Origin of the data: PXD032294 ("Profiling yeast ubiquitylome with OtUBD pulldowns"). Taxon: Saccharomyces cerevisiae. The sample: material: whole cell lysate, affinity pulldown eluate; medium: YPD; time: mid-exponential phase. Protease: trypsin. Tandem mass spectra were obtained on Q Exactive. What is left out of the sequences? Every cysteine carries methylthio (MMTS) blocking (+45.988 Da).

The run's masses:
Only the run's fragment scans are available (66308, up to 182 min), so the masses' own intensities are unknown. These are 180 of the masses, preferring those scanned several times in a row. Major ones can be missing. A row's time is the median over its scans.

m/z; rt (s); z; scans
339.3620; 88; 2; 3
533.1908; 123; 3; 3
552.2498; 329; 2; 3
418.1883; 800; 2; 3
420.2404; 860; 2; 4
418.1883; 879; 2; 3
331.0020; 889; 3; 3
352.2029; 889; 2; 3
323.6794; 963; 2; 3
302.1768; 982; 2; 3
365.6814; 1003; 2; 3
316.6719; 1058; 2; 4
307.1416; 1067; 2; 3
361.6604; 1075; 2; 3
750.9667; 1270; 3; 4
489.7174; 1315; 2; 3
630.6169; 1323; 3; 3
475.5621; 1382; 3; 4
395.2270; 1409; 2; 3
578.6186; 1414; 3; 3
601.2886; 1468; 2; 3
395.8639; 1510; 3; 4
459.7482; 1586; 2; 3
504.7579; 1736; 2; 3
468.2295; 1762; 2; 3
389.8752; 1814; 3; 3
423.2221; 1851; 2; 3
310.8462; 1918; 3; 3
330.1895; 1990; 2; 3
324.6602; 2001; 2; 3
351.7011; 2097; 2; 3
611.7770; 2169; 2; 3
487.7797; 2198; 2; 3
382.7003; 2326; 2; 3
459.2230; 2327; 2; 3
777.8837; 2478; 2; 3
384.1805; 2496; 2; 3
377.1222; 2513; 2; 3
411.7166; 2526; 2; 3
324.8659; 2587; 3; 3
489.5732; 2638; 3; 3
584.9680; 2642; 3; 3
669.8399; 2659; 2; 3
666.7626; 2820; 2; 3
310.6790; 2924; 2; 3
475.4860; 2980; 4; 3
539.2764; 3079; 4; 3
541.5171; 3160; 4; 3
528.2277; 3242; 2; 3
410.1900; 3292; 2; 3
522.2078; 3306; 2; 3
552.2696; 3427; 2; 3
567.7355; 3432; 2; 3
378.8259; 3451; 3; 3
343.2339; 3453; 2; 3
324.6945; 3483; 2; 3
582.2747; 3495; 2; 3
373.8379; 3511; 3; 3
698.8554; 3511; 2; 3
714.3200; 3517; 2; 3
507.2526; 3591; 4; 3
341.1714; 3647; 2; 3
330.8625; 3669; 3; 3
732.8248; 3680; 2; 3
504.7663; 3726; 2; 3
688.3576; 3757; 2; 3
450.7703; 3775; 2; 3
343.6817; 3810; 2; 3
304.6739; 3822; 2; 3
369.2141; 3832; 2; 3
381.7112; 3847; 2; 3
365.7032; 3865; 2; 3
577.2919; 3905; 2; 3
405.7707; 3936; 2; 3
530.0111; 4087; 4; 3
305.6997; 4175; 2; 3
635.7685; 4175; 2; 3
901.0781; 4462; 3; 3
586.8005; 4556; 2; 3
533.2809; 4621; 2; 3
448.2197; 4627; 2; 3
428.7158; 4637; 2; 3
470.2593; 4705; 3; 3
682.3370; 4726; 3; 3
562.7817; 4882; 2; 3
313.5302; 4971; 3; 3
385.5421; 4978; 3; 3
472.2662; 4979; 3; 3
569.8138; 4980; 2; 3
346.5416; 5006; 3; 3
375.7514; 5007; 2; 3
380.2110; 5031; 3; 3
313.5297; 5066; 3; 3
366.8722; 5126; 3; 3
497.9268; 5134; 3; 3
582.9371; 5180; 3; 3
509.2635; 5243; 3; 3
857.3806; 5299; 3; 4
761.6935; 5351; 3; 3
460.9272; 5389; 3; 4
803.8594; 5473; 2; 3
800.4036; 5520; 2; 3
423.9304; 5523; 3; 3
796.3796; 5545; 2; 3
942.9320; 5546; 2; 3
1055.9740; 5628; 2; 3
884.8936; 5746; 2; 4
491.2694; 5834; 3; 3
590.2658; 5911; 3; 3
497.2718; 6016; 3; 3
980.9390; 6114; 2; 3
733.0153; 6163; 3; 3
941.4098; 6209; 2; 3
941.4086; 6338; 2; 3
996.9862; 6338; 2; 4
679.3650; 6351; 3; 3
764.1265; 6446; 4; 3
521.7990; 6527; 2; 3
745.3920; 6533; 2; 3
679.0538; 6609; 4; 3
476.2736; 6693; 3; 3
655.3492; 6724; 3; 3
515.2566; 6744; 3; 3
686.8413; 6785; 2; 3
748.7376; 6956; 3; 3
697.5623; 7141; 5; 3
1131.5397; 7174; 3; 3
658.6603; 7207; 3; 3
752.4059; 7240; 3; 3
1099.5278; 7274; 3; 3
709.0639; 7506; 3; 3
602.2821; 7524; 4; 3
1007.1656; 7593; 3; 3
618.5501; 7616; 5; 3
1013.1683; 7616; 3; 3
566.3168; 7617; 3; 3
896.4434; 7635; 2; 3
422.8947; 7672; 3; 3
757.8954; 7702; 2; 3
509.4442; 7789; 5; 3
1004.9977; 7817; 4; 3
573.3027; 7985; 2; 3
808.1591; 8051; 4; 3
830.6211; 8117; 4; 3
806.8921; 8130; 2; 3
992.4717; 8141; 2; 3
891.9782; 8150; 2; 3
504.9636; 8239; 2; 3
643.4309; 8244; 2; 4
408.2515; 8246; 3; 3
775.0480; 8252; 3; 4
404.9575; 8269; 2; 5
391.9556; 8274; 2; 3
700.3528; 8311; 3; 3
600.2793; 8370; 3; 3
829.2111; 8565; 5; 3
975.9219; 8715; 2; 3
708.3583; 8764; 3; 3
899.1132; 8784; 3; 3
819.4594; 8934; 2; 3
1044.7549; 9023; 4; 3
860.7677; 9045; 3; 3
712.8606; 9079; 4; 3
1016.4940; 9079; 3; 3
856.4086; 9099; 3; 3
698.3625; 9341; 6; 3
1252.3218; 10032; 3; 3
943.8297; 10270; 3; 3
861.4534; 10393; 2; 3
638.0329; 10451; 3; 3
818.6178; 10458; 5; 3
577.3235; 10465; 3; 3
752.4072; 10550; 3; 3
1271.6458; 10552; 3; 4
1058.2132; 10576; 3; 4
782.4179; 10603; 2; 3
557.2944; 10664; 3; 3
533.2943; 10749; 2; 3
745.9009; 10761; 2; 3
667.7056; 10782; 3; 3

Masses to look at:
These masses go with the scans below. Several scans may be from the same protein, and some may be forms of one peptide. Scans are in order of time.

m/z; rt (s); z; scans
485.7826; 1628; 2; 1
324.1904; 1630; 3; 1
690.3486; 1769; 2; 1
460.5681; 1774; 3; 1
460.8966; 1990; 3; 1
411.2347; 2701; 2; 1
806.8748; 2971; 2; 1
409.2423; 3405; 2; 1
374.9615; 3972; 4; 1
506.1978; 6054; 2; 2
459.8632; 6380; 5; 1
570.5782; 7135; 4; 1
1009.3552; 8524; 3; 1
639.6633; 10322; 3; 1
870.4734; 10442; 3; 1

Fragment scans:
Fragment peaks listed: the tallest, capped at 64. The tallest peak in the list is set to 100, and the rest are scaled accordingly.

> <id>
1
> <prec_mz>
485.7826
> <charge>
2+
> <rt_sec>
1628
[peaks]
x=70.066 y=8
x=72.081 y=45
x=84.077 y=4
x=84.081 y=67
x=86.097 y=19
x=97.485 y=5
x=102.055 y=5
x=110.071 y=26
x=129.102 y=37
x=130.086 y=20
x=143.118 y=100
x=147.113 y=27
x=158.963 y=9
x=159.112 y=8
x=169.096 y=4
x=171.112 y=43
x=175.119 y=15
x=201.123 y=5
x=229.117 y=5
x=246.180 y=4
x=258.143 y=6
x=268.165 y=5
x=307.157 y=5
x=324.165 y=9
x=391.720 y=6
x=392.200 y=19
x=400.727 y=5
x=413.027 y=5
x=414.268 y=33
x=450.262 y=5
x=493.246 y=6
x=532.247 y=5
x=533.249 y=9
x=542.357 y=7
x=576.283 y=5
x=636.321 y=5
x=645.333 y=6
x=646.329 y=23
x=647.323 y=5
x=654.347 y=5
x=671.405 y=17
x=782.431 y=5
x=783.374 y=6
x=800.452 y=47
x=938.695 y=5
Assigned peaks:
147.113 y1
246.180 y2
414.268 y4
542.357 y5
671.405 y6
800.452 y7
400.727 y7 2+
450.262 y8 2+
171.112 b2
654.347 b6
129.102 y1-H2O
130.086 y1-NH3
782.431 y7-H2O
391.720 y7-H2O 2+
143.118 a2
169.096 internal-PA
201.123 internal-VE-CO
229.117 internal-VE
258.143 internal-EK
268.165 internal-PAV
70.066 imm. P
72.081 imm. V
84.081 imm. K-NH3
102.055 imm. E
Sequence: AVEEKPAVK
Probability: 99%

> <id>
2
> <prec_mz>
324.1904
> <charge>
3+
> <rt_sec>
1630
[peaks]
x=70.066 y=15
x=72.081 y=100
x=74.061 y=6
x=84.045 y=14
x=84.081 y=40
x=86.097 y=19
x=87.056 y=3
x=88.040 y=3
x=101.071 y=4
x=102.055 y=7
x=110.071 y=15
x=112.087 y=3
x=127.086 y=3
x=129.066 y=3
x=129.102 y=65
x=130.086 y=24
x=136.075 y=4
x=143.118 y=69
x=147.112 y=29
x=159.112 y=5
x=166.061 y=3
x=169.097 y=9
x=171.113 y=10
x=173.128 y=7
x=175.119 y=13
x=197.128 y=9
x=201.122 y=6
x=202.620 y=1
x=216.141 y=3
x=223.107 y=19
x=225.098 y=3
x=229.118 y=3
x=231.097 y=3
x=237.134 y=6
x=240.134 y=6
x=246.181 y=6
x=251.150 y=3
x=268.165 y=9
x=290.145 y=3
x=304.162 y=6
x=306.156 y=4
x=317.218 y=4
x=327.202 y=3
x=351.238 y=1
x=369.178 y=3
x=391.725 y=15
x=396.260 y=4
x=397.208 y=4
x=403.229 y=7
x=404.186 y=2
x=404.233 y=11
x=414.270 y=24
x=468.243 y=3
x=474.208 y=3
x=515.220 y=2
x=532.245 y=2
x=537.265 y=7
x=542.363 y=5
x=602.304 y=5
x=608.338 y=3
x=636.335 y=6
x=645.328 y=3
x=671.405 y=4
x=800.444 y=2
The same neutral mass as scan 1, in a different charge state and at about the same time. The peaks in common include scan 1's b2, y1, y2, y4, y5, y6 and y7.
Assigned peaks:
147.112 y1
74.061 y1 2+
246.181 y2
317.218 y3
159.112 y3 2+
414.270 y4
542.363 y5
671.405 y6
800.444 y7
171.113 b2
129.102 y1-H2O
130.086 y1-NH3
396.260 y4-H2O
327.202 y6-H2O 2+
391.725 y7-H2O 2+
636.335 b6-H2O
143.118 a2
169.097 internal-PA
201.122 internal-VE-CO
229.118 internal-VE
268.165 internal-PAV
70.066 imm. P
72.081 imm. V
84.045 imm. E-H2O
84.081 imm. K-NH3
102.055 imm. E
Sequence: AVEEKPAVK
Probability: 99%

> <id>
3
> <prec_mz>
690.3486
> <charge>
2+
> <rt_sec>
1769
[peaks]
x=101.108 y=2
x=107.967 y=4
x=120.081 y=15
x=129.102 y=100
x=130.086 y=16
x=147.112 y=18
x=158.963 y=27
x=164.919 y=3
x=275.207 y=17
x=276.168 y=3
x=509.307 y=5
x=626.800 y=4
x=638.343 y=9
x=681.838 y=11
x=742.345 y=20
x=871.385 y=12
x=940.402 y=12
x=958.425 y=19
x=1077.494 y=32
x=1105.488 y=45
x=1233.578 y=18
Assigned peaks:
147.112 y1
275.207 y2
509.307 y4
638.343 y5
742.345 b6
871.385 b7
958.425 b8
1105.488 b9
1233.578 b10
129.102 y1-H2O
130.086 y1-NH3
940.402 b8-H2O
1077.494 a9
681.838 prec-NH3 2+
276.168 internal-FK
101.108 imm. K
120.081 imm. F
Sequence: LRDQNDESFKK
Probability: 99%

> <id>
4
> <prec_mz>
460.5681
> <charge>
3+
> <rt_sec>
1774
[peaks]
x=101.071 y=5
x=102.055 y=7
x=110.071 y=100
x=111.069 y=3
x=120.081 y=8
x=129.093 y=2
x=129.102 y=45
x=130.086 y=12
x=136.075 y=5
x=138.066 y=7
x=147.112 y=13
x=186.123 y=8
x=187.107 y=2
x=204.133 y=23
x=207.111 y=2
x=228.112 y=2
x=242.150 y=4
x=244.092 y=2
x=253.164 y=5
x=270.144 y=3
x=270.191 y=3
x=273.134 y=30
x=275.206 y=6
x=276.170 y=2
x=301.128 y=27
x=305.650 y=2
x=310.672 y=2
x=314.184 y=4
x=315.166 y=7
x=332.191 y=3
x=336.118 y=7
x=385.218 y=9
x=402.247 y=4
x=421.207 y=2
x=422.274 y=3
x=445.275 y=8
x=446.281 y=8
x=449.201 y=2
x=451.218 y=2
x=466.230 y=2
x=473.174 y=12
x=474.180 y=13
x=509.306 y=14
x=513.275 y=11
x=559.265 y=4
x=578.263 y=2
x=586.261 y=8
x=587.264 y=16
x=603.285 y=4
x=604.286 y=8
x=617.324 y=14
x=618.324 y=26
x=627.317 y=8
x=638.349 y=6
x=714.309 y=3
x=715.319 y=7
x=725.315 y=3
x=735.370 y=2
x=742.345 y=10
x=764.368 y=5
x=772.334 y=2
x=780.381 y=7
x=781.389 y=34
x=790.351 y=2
Same neutral mass as scan 3, at another charge and at about the same time. The peaks in common include scan 3's b6, y1, y2, y4 and y5.
Assigned peaks:
147.112 y1
275.206 y2
422.274 y3
509.306 y4
638.349 y5
270.191 b2
385.218 b3
513.275 b4
627.317 b5
742.345 b6
129.102 y1-H2O
130.086 y1-NH3
310.672 y5-H2O 2+
735.370 y6-H2O
253.164 b2-NH3
305.650 b5-NH3 2+
725.315 b6-NH3
101.071 imm. Q
102.055 imm. E
120.081 imm. F
Sequence: LRDQNDESFKK
Probability: 99%

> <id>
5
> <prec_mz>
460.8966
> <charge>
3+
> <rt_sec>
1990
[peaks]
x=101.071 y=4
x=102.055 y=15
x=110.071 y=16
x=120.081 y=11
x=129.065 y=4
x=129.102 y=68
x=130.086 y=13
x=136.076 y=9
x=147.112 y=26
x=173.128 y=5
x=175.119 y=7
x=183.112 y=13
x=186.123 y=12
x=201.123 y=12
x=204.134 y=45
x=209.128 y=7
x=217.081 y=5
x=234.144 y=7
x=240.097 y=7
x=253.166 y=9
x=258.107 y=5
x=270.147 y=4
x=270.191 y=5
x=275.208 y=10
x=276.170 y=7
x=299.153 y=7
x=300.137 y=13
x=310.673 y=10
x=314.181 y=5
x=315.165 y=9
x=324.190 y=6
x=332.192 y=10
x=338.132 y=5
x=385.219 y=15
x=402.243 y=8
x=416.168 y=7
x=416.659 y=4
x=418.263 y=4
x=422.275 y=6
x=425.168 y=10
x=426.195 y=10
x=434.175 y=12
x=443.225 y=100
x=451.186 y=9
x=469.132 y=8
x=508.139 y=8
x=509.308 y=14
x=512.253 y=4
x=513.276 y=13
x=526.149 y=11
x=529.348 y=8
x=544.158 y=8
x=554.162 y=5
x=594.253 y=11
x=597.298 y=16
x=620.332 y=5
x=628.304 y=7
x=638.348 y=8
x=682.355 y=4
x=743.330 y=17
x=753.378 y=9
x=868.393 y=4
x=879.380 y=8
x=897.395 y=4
Compared with scan 3, this peptide measures about 0.99 Da heavier. The peaks in common include that scan's y1, y2, y4 and y5. Shifted by that mass: that scan's b6 to 743.330.
Assigned peaks:
147.112 y1
275.208 y2
422.275 y3
509.308 y4
638.348 y5
753.378 y6
868.393 y7
270.191 b2
385.219 b3
513.276 b4
628.304 b5
743.330 b6
129.102 y1-H2O
130.086 y1-NH3
620.332 y5-H2O
310.673 y5-H2O 2+
426.195 y7-NH3 2+
253.166 b2-NH3
101.071 imm. Q
102.055 imm. E
120.081 imm. F
Sequence: LRDQN[+0.9840]DESFKK
Probability: 98%

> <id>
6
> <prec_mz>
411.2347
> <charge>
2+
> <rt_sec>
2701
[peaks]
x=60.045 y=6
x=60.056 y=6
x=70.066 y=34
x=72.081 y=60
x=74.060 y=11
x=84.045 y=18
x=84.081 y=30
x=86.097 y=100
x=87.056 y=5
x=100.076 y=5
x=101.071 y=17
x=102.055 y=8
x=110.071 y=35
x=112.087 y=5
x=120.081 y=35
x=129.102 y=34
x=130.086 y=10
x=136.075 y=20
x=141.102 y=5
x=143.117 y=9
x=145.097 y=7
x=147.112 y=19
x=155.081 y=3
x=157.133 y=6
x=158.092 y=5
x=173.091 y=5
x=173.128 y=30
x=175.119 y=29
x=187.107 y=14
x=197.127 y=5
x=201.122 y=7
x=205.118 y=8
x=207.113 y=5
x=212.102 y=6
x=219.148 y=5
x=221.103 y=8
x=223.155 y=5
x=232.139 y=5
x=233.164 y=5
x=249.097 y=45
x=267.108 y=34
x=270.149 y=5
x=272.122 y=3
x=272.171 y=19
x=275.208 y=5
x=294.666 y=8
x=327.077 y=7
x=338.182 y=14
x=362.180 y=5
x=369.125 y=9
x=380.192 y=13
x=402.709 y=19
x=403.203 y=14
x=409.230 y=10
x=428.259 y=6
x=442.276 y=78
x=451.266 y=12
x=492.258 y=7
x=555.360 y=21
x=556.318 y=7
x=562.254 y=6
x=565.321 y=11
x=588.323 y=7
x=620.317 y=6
Assigned peaks:
175.119 y1
232.139 y2
442.276 y4
555.360 y5
267.108 b2
380.192 b3
158.092 y1-NH3
249.097 b2-H2O
362.180 b3-H2O
102.055 a1
70.066 imm. P
84.045 imm. E-H2O
86.097 imm. L/I
110.071 imm. H
112.087 imm. R-NH3
Sequence: EHIPLGR
Probability: 90%

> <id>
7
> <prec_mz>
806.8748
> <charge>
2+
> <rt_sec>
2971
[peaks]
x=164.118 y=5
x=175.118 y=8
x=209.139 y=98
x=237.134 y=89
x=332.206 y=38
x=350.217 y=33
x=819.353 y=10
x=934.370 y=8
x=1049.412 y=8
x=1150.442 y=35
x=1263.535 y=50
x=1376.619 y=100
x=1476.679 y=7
Assigned peaks:
175.118 y1
819.353 y6
934.370 y7
1049.412 y8
1150.442 y9
1263.535 y10
1376.619 y11
237.134 b2
350.217 b3
332.206 b3-H2O
209.139 a2
Sequence: HVIITDDEEEEQR
Probability: 99%

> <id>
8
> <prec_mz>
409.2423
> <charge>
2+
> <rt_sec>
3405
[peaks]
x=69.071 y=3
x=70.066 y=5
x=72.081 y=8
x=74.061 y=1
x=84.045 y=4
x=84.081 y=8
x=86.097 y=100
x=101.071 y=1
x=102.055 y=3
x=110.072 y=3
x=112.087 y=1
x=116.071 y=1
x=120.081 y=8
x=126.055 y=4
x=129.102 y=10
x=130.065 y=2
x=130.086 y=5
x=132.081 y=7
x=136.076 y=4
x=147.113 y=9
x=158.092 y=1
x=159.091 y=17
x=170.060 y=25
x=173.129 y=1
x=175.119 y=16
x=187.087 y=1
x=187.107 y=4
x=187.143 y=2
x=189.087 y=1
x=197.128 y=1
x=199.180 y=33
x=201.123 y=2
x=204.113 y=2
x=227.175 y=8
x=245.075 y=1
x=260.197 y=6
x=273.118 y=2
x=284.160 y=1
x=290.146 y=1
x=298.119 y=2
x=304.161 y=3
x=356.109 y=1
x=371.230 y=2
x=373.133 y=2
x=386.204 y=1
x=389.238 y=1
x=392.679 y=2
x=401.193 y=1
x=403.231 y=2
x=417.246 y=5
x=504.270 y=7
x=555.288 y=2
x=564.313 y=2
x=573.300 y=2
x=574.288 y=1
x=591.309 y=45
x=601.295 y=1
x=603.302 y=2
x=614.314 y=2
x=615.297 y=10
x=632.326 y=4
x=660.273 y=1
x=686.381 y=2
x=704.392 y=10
Assigned peaks:
175.119 y1
290.146 y2
403.231 y3
591.309 y5
704.392 y6
227.175 b2
158.092 y1-NH3
273.118 y2-NH3
386.204 y3-NH3
573.300 y5-H2O
574.288 y5-NH3
686.381 y6-H2O
199.180 a2
173.129 internal-LS-CO
189.087 internal-ST
201.123 internal-LS
74.061 imm. T
86.097 imm. L/I
112.087 imm. R-NH3
Sequence: ILSTLDR
Probability: 99%

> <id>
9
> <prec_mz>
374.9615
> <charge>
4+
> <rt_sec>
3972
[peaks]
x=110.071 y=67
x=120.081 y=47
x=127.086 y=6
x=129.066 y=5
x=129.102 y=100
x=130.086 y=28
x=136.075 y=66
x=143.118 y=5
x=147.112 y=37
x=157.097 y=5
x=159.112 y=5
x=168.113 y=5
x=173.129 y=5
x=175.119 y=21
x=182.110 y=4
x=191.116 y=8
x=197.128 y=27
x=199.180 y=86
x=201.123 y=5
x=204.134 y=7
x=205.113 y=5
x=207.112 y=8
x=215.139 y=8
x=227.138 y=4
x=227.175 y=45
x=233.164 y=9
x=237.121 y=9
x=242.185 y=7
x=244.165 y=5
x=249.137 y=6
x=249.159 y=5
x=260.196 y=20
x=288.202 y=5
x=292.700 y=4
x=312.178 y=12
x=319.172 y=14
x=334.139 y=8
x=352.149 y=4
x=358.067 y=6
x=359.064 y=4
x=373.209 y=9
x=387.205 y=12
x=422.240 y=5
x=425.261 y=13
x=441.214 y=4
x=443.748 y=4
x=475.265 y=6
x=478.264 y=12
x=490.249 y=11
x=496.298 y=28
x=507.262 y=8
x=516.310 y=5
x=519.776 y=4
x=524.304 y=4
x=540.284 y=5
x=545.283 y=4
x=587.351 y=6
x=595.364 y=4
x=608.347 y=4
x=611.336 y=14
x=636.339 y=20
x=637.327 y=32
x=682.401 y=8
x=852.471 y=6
Assigned peaks:
175.119 y1
312.178 y2
425.261 y3
496.298 y4
595.364 y5
682.401 y6
507.262 y9 2+
852.471 y8-CH4SO
475.265 y9-CH4SO 2+
215.139 a2
110.071 imm. H
Sequence: ELLKPSM[+15.9949]SVALHR
Probability: 99%

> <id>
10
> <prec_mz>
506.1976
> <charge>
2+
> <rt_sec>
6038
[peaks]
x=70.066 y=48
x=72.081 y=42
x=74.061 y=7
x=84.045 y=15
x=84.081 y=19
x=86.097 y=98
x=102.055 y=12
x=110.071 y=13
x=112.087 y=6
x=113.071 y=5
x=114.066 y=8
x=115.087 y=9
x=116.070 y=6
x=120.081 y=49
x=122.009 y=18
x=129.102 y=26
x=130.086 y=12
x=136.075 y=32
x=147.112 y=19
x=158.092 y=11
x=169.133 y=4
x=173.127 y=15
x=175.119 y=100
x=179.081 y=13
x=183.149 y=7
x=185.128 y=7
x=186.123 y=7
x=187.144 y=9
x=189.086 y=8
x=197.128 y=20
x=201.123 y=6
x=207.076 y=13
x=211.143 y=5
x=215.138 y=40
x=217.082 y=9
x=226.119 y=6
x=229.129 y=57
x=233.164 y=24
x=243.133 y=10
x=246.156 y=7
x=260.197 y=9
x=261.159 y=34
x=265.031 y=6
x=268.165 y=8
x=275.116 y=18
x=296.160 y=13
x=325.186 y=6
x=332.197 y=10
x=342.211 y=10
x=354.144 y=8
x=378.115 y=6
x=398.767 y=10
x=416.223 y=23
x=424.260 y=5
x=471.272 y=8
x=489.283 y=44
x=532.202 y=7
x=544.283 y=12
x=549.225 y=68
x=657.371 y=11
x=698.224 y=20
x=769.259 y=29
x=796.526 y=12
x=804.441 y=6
Assigned peaks:
175.119 y1
549.225 y4
275.116 y4 2+
698.224 y5
769.259 y6
243.133 b2
158.092 y1-NH3
532.202 y4-NH3
296.160 b3-H2O
102.055 a1
215.138 a2
70.066 imm. P
84.045 imm. E-H2O
86.097 imm. L/I
112.087 imm. R-NH3
Sequence: ELACPQCR
Probability: 95%

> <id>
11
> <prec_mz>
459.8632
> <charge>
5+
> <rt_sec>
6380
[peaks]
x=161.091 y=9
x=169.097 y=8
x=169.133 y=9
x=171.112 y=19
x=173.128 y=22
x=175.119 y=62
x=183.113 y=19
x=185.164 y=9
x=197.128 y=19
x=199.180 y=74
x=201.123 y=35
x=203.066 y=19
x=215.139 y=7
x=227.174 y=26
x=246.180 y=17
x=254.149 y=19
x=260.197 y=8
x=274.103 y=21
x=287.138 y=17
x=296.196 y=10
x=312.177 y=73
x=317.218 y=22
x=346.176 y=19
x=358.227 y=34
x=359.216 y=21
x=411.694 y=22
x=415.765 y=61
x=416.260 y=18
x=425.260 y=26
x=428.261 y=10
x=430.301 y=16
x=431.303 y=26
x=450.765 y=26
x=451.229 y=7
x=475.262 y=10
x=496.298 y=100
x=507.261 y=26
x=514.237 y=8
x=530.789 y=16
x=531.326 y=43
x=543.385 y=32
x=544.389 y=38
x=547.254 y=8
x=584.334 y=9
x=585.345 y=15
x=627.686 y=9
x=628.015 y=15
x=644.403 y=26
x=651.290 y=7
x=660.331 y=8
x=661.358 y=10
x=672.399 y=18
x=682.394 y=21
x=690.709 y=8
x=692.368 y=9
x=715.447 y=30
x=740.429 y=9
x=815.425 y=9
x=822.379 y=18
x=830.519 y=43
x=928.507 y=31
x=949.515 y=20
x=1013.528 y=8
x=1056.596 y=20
Against scan 9, the neutral mass is about 798.46 Da heavier. The peaks in common include scan 9's y1, y2, y3, y4, y6 and y9 2+.
Assigned peaks:
175.119 y1
312.177 y2
425.260 y3
496.298 y4
682.394 y6
507.261 y9 2+
627.686 y16 3+
661.358 y17 3+
227.174 b2
928.507 b8
428.261 b11 3+
949.515 y9-CH4SO
475.262 y9-CH4SO 2+
296.196 b3-H2O
199.180 a2
628.015 y16 3+ isotope
Sequence: ILSTLDRELLKPSM[+15.9949]SVALHR
Probability: 99%

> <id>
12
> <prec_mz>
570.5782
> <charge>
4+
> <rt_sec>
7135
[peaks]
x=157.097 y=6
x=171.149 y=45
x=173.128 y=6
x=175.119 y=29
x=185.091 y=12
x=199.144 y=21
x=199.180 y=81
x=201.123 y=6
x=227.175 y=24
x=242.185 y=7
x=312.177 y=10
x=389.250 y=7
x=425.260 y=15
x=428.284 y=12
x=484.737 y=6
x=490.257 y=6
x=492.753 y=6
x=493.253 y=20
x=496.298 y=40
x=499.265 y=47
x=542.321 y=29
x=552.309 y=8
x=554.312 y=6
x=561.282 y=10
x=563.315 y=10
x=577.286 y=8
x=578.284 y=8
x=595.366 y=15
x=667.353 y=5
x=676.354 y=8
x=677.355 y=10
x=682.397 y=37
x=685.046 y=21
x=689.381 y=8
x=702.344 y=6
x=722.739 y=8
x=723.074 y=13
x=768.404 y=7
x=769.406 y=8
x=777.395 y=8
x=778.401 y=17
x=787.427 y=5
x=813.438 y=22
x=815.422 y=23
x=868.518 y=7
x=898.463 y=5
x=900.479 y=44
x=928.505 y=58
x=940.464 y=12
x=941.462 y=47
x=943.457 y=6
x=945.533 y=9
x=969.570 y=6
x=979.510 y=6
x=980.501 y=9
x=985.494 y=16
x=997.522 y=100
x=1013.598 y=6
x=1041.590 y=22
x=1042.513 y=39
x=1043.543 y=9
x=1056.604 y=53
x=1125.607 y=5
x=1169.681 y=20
Compared with scan 11, this peptide measures about 16.00 Da lighter. The peaks in common include that scan's b2, b8, y1, y2, y3, y4 and y6. Shifted by that mass, divided by the ion's charge: that scan's y9 2+ to 499.265.
Assigned peaks:
175.119 y1
312.177 y2
425.260 y3
496.298 y4
595.366 y5
682.397 y6
813.438 y7
997.522 y9
499.265 y9 2+
1125.607 y10
563.315 y10 2+
685.046 y18 3+
722.739 y19 3+
227.175 b2
928.505 b8
1041.590 b9
979.510 y9-H2O
980.501 y9-NH3
490.257 y9-H2O 2+
554.312 y10-H2O 2+
199.180 a2
1013.598 a9
157.097 internal-PS-CO
173.128 internal-LS-CO
185.091 internal-PS
201.123 internal-LS
242.185 internal-LK
723.074 y19 3+ isotope
Sequence: ILSTLDRELLKPSMSVALHR
Probability: 99%

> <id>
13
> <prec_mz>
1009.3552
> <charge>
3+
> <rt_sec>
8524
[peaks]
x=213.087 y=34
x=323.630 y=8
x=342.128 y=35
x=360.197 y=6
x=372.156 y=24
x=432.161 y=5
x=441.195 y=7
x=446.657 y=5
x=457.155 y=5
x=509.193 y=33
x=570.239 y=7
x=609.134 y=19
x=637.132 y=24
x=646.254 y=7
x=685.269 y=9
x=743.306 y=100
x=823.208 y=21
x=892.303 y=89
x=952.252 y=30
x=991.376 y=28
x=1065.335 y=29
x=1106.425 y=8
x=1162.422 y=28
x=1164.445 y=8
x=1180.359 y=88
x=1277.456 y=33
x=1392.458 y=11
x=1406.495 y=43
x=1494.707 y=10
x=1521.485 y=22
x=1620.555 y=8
Assigned peaks:
360.197 y3
509.193 y4
646.254 y5
323.630 y5 2+
743.306 y6
372.156 y6 2+
892.303 y7
446.657 y7 2+
991.376 y8
1162.422 y10
1277.456 y11
1406.495 y12
637.132 b5
823.208 b6
952.252 b7
1065.335 b8
1180.359 b9
1392.458 b11
1521.485 b12
1620.555 b13
609.134 a5
213.087 internal-DP
342.128 internal-PDE
441.195 internal-LDPD
457.155 internal-DPDE
570.239 internal-PDEVE
685.269 internal-PDEVED
Sequence: CSNCHWELDPDEVEDGNVCPHCNAR
Probability: 99%

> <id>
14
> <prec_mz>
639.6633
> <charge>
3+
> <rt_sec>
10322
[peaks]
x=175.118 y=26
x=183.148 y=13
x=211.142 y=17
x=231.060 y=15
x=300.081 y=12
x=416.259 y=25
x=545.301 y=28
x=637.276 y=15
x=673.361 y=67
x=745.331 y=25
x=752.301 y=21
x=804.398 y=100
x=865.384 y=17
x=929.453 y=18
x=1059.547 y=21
Assigned peaks:
175.118 y1
416.259 y4
545.301 y5
673.361 y6
804.398 y7
1059.547 y10
231.060 b2
745.331 b8
929.453 b10
300.081 b3-H2O
Sequence: N[+0.9840]DSLSGAVIAAIMQEAGLR
Probability: 98%

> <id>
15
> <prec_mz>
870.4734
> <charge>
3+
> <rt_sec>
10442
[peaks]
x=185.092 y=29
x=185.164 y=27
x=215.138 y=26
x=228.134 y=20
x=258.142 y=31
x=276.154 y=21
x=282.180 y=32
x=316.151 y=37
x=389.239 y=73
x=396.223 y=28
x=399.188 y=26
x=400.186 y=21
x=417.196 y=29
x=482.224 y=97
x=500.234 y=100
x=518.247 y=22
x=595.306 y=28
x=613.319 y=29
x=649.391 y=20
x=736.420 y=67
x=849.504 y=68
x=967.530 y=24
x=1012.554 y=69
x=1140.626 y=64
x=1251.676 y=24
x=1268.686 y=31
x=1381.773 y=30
Assigned peaks:
276.154 y2
389.239 y3
649.391 y5
736.420 y6
849.504 y7
1140.626 y9
1268.686 y10
1381.773 y11
316.151 b3
417.196 b4
518.247 b5
258.142 y2-H2O
399.188 b4-H2O
500.234 b5-H2O
613.319 b6-H2O
215.138 internal-IT
228.134 internal-LN
282.180 internal-IPA
396.223 internal-PALN
Sequence: SDITTIPALNTTLQQYLSFILEK
Probability: 99%

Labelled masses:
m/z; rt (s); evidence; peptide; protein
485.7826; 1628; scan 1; AVEEKPAVK; RPT3
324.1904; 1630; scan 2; AVEEKPAVK; RPT3
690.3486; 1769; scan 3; LRDQNDESFKK; PSH1
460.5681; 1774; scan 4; LRDQNDESFKK; PSH1
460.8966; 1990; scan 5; LRDQN[+0.9840]DESFKK; PSH1
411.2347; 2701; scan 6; EHIPLGR; PSH1
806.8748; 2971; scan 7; HVIITDDEEEEQR; PSH1
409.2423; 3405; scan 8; ILSTLDR; RPT3
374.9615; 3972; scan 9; ELLKPSM[+15.9949]SVALHR; RPT3
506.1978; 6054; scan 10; ELACPQCR; PSH1
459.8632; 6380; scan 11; ILSTLDRELLKPSM[+15.9949]SVALHR; RPT3
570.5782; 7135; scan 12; ILSTLDRELLKPSMSVALHR; RPT3
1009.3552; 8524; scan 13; CSNCHWELDPDEVEDGNVCPHCNAR; PSH1
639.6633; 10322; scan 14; N[+0.9840]DSLSGAVIAAIMQEAGLR; RPT3
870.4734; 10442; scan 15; SDITTIPALNTTLQQYLSFILEK; PSH1

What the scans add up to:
- Scans 1, 2, 8, 9, 11, 12 and 14: 5 peptides of 26S proteasome regulatory subunit 6B homolog (RPT3, P33298). These scans cover residues 13-21, 122-141 and 375-393 of its 428 residues.
- Scans 3, 4, 5, 6, 7, 10, 13 and 15: 6 peptides of RING finger protein PSH1 (PSH1, Q12161). These scans cover residues 65-106, 150-174, 237-243 and 306-318 of its 406 residues.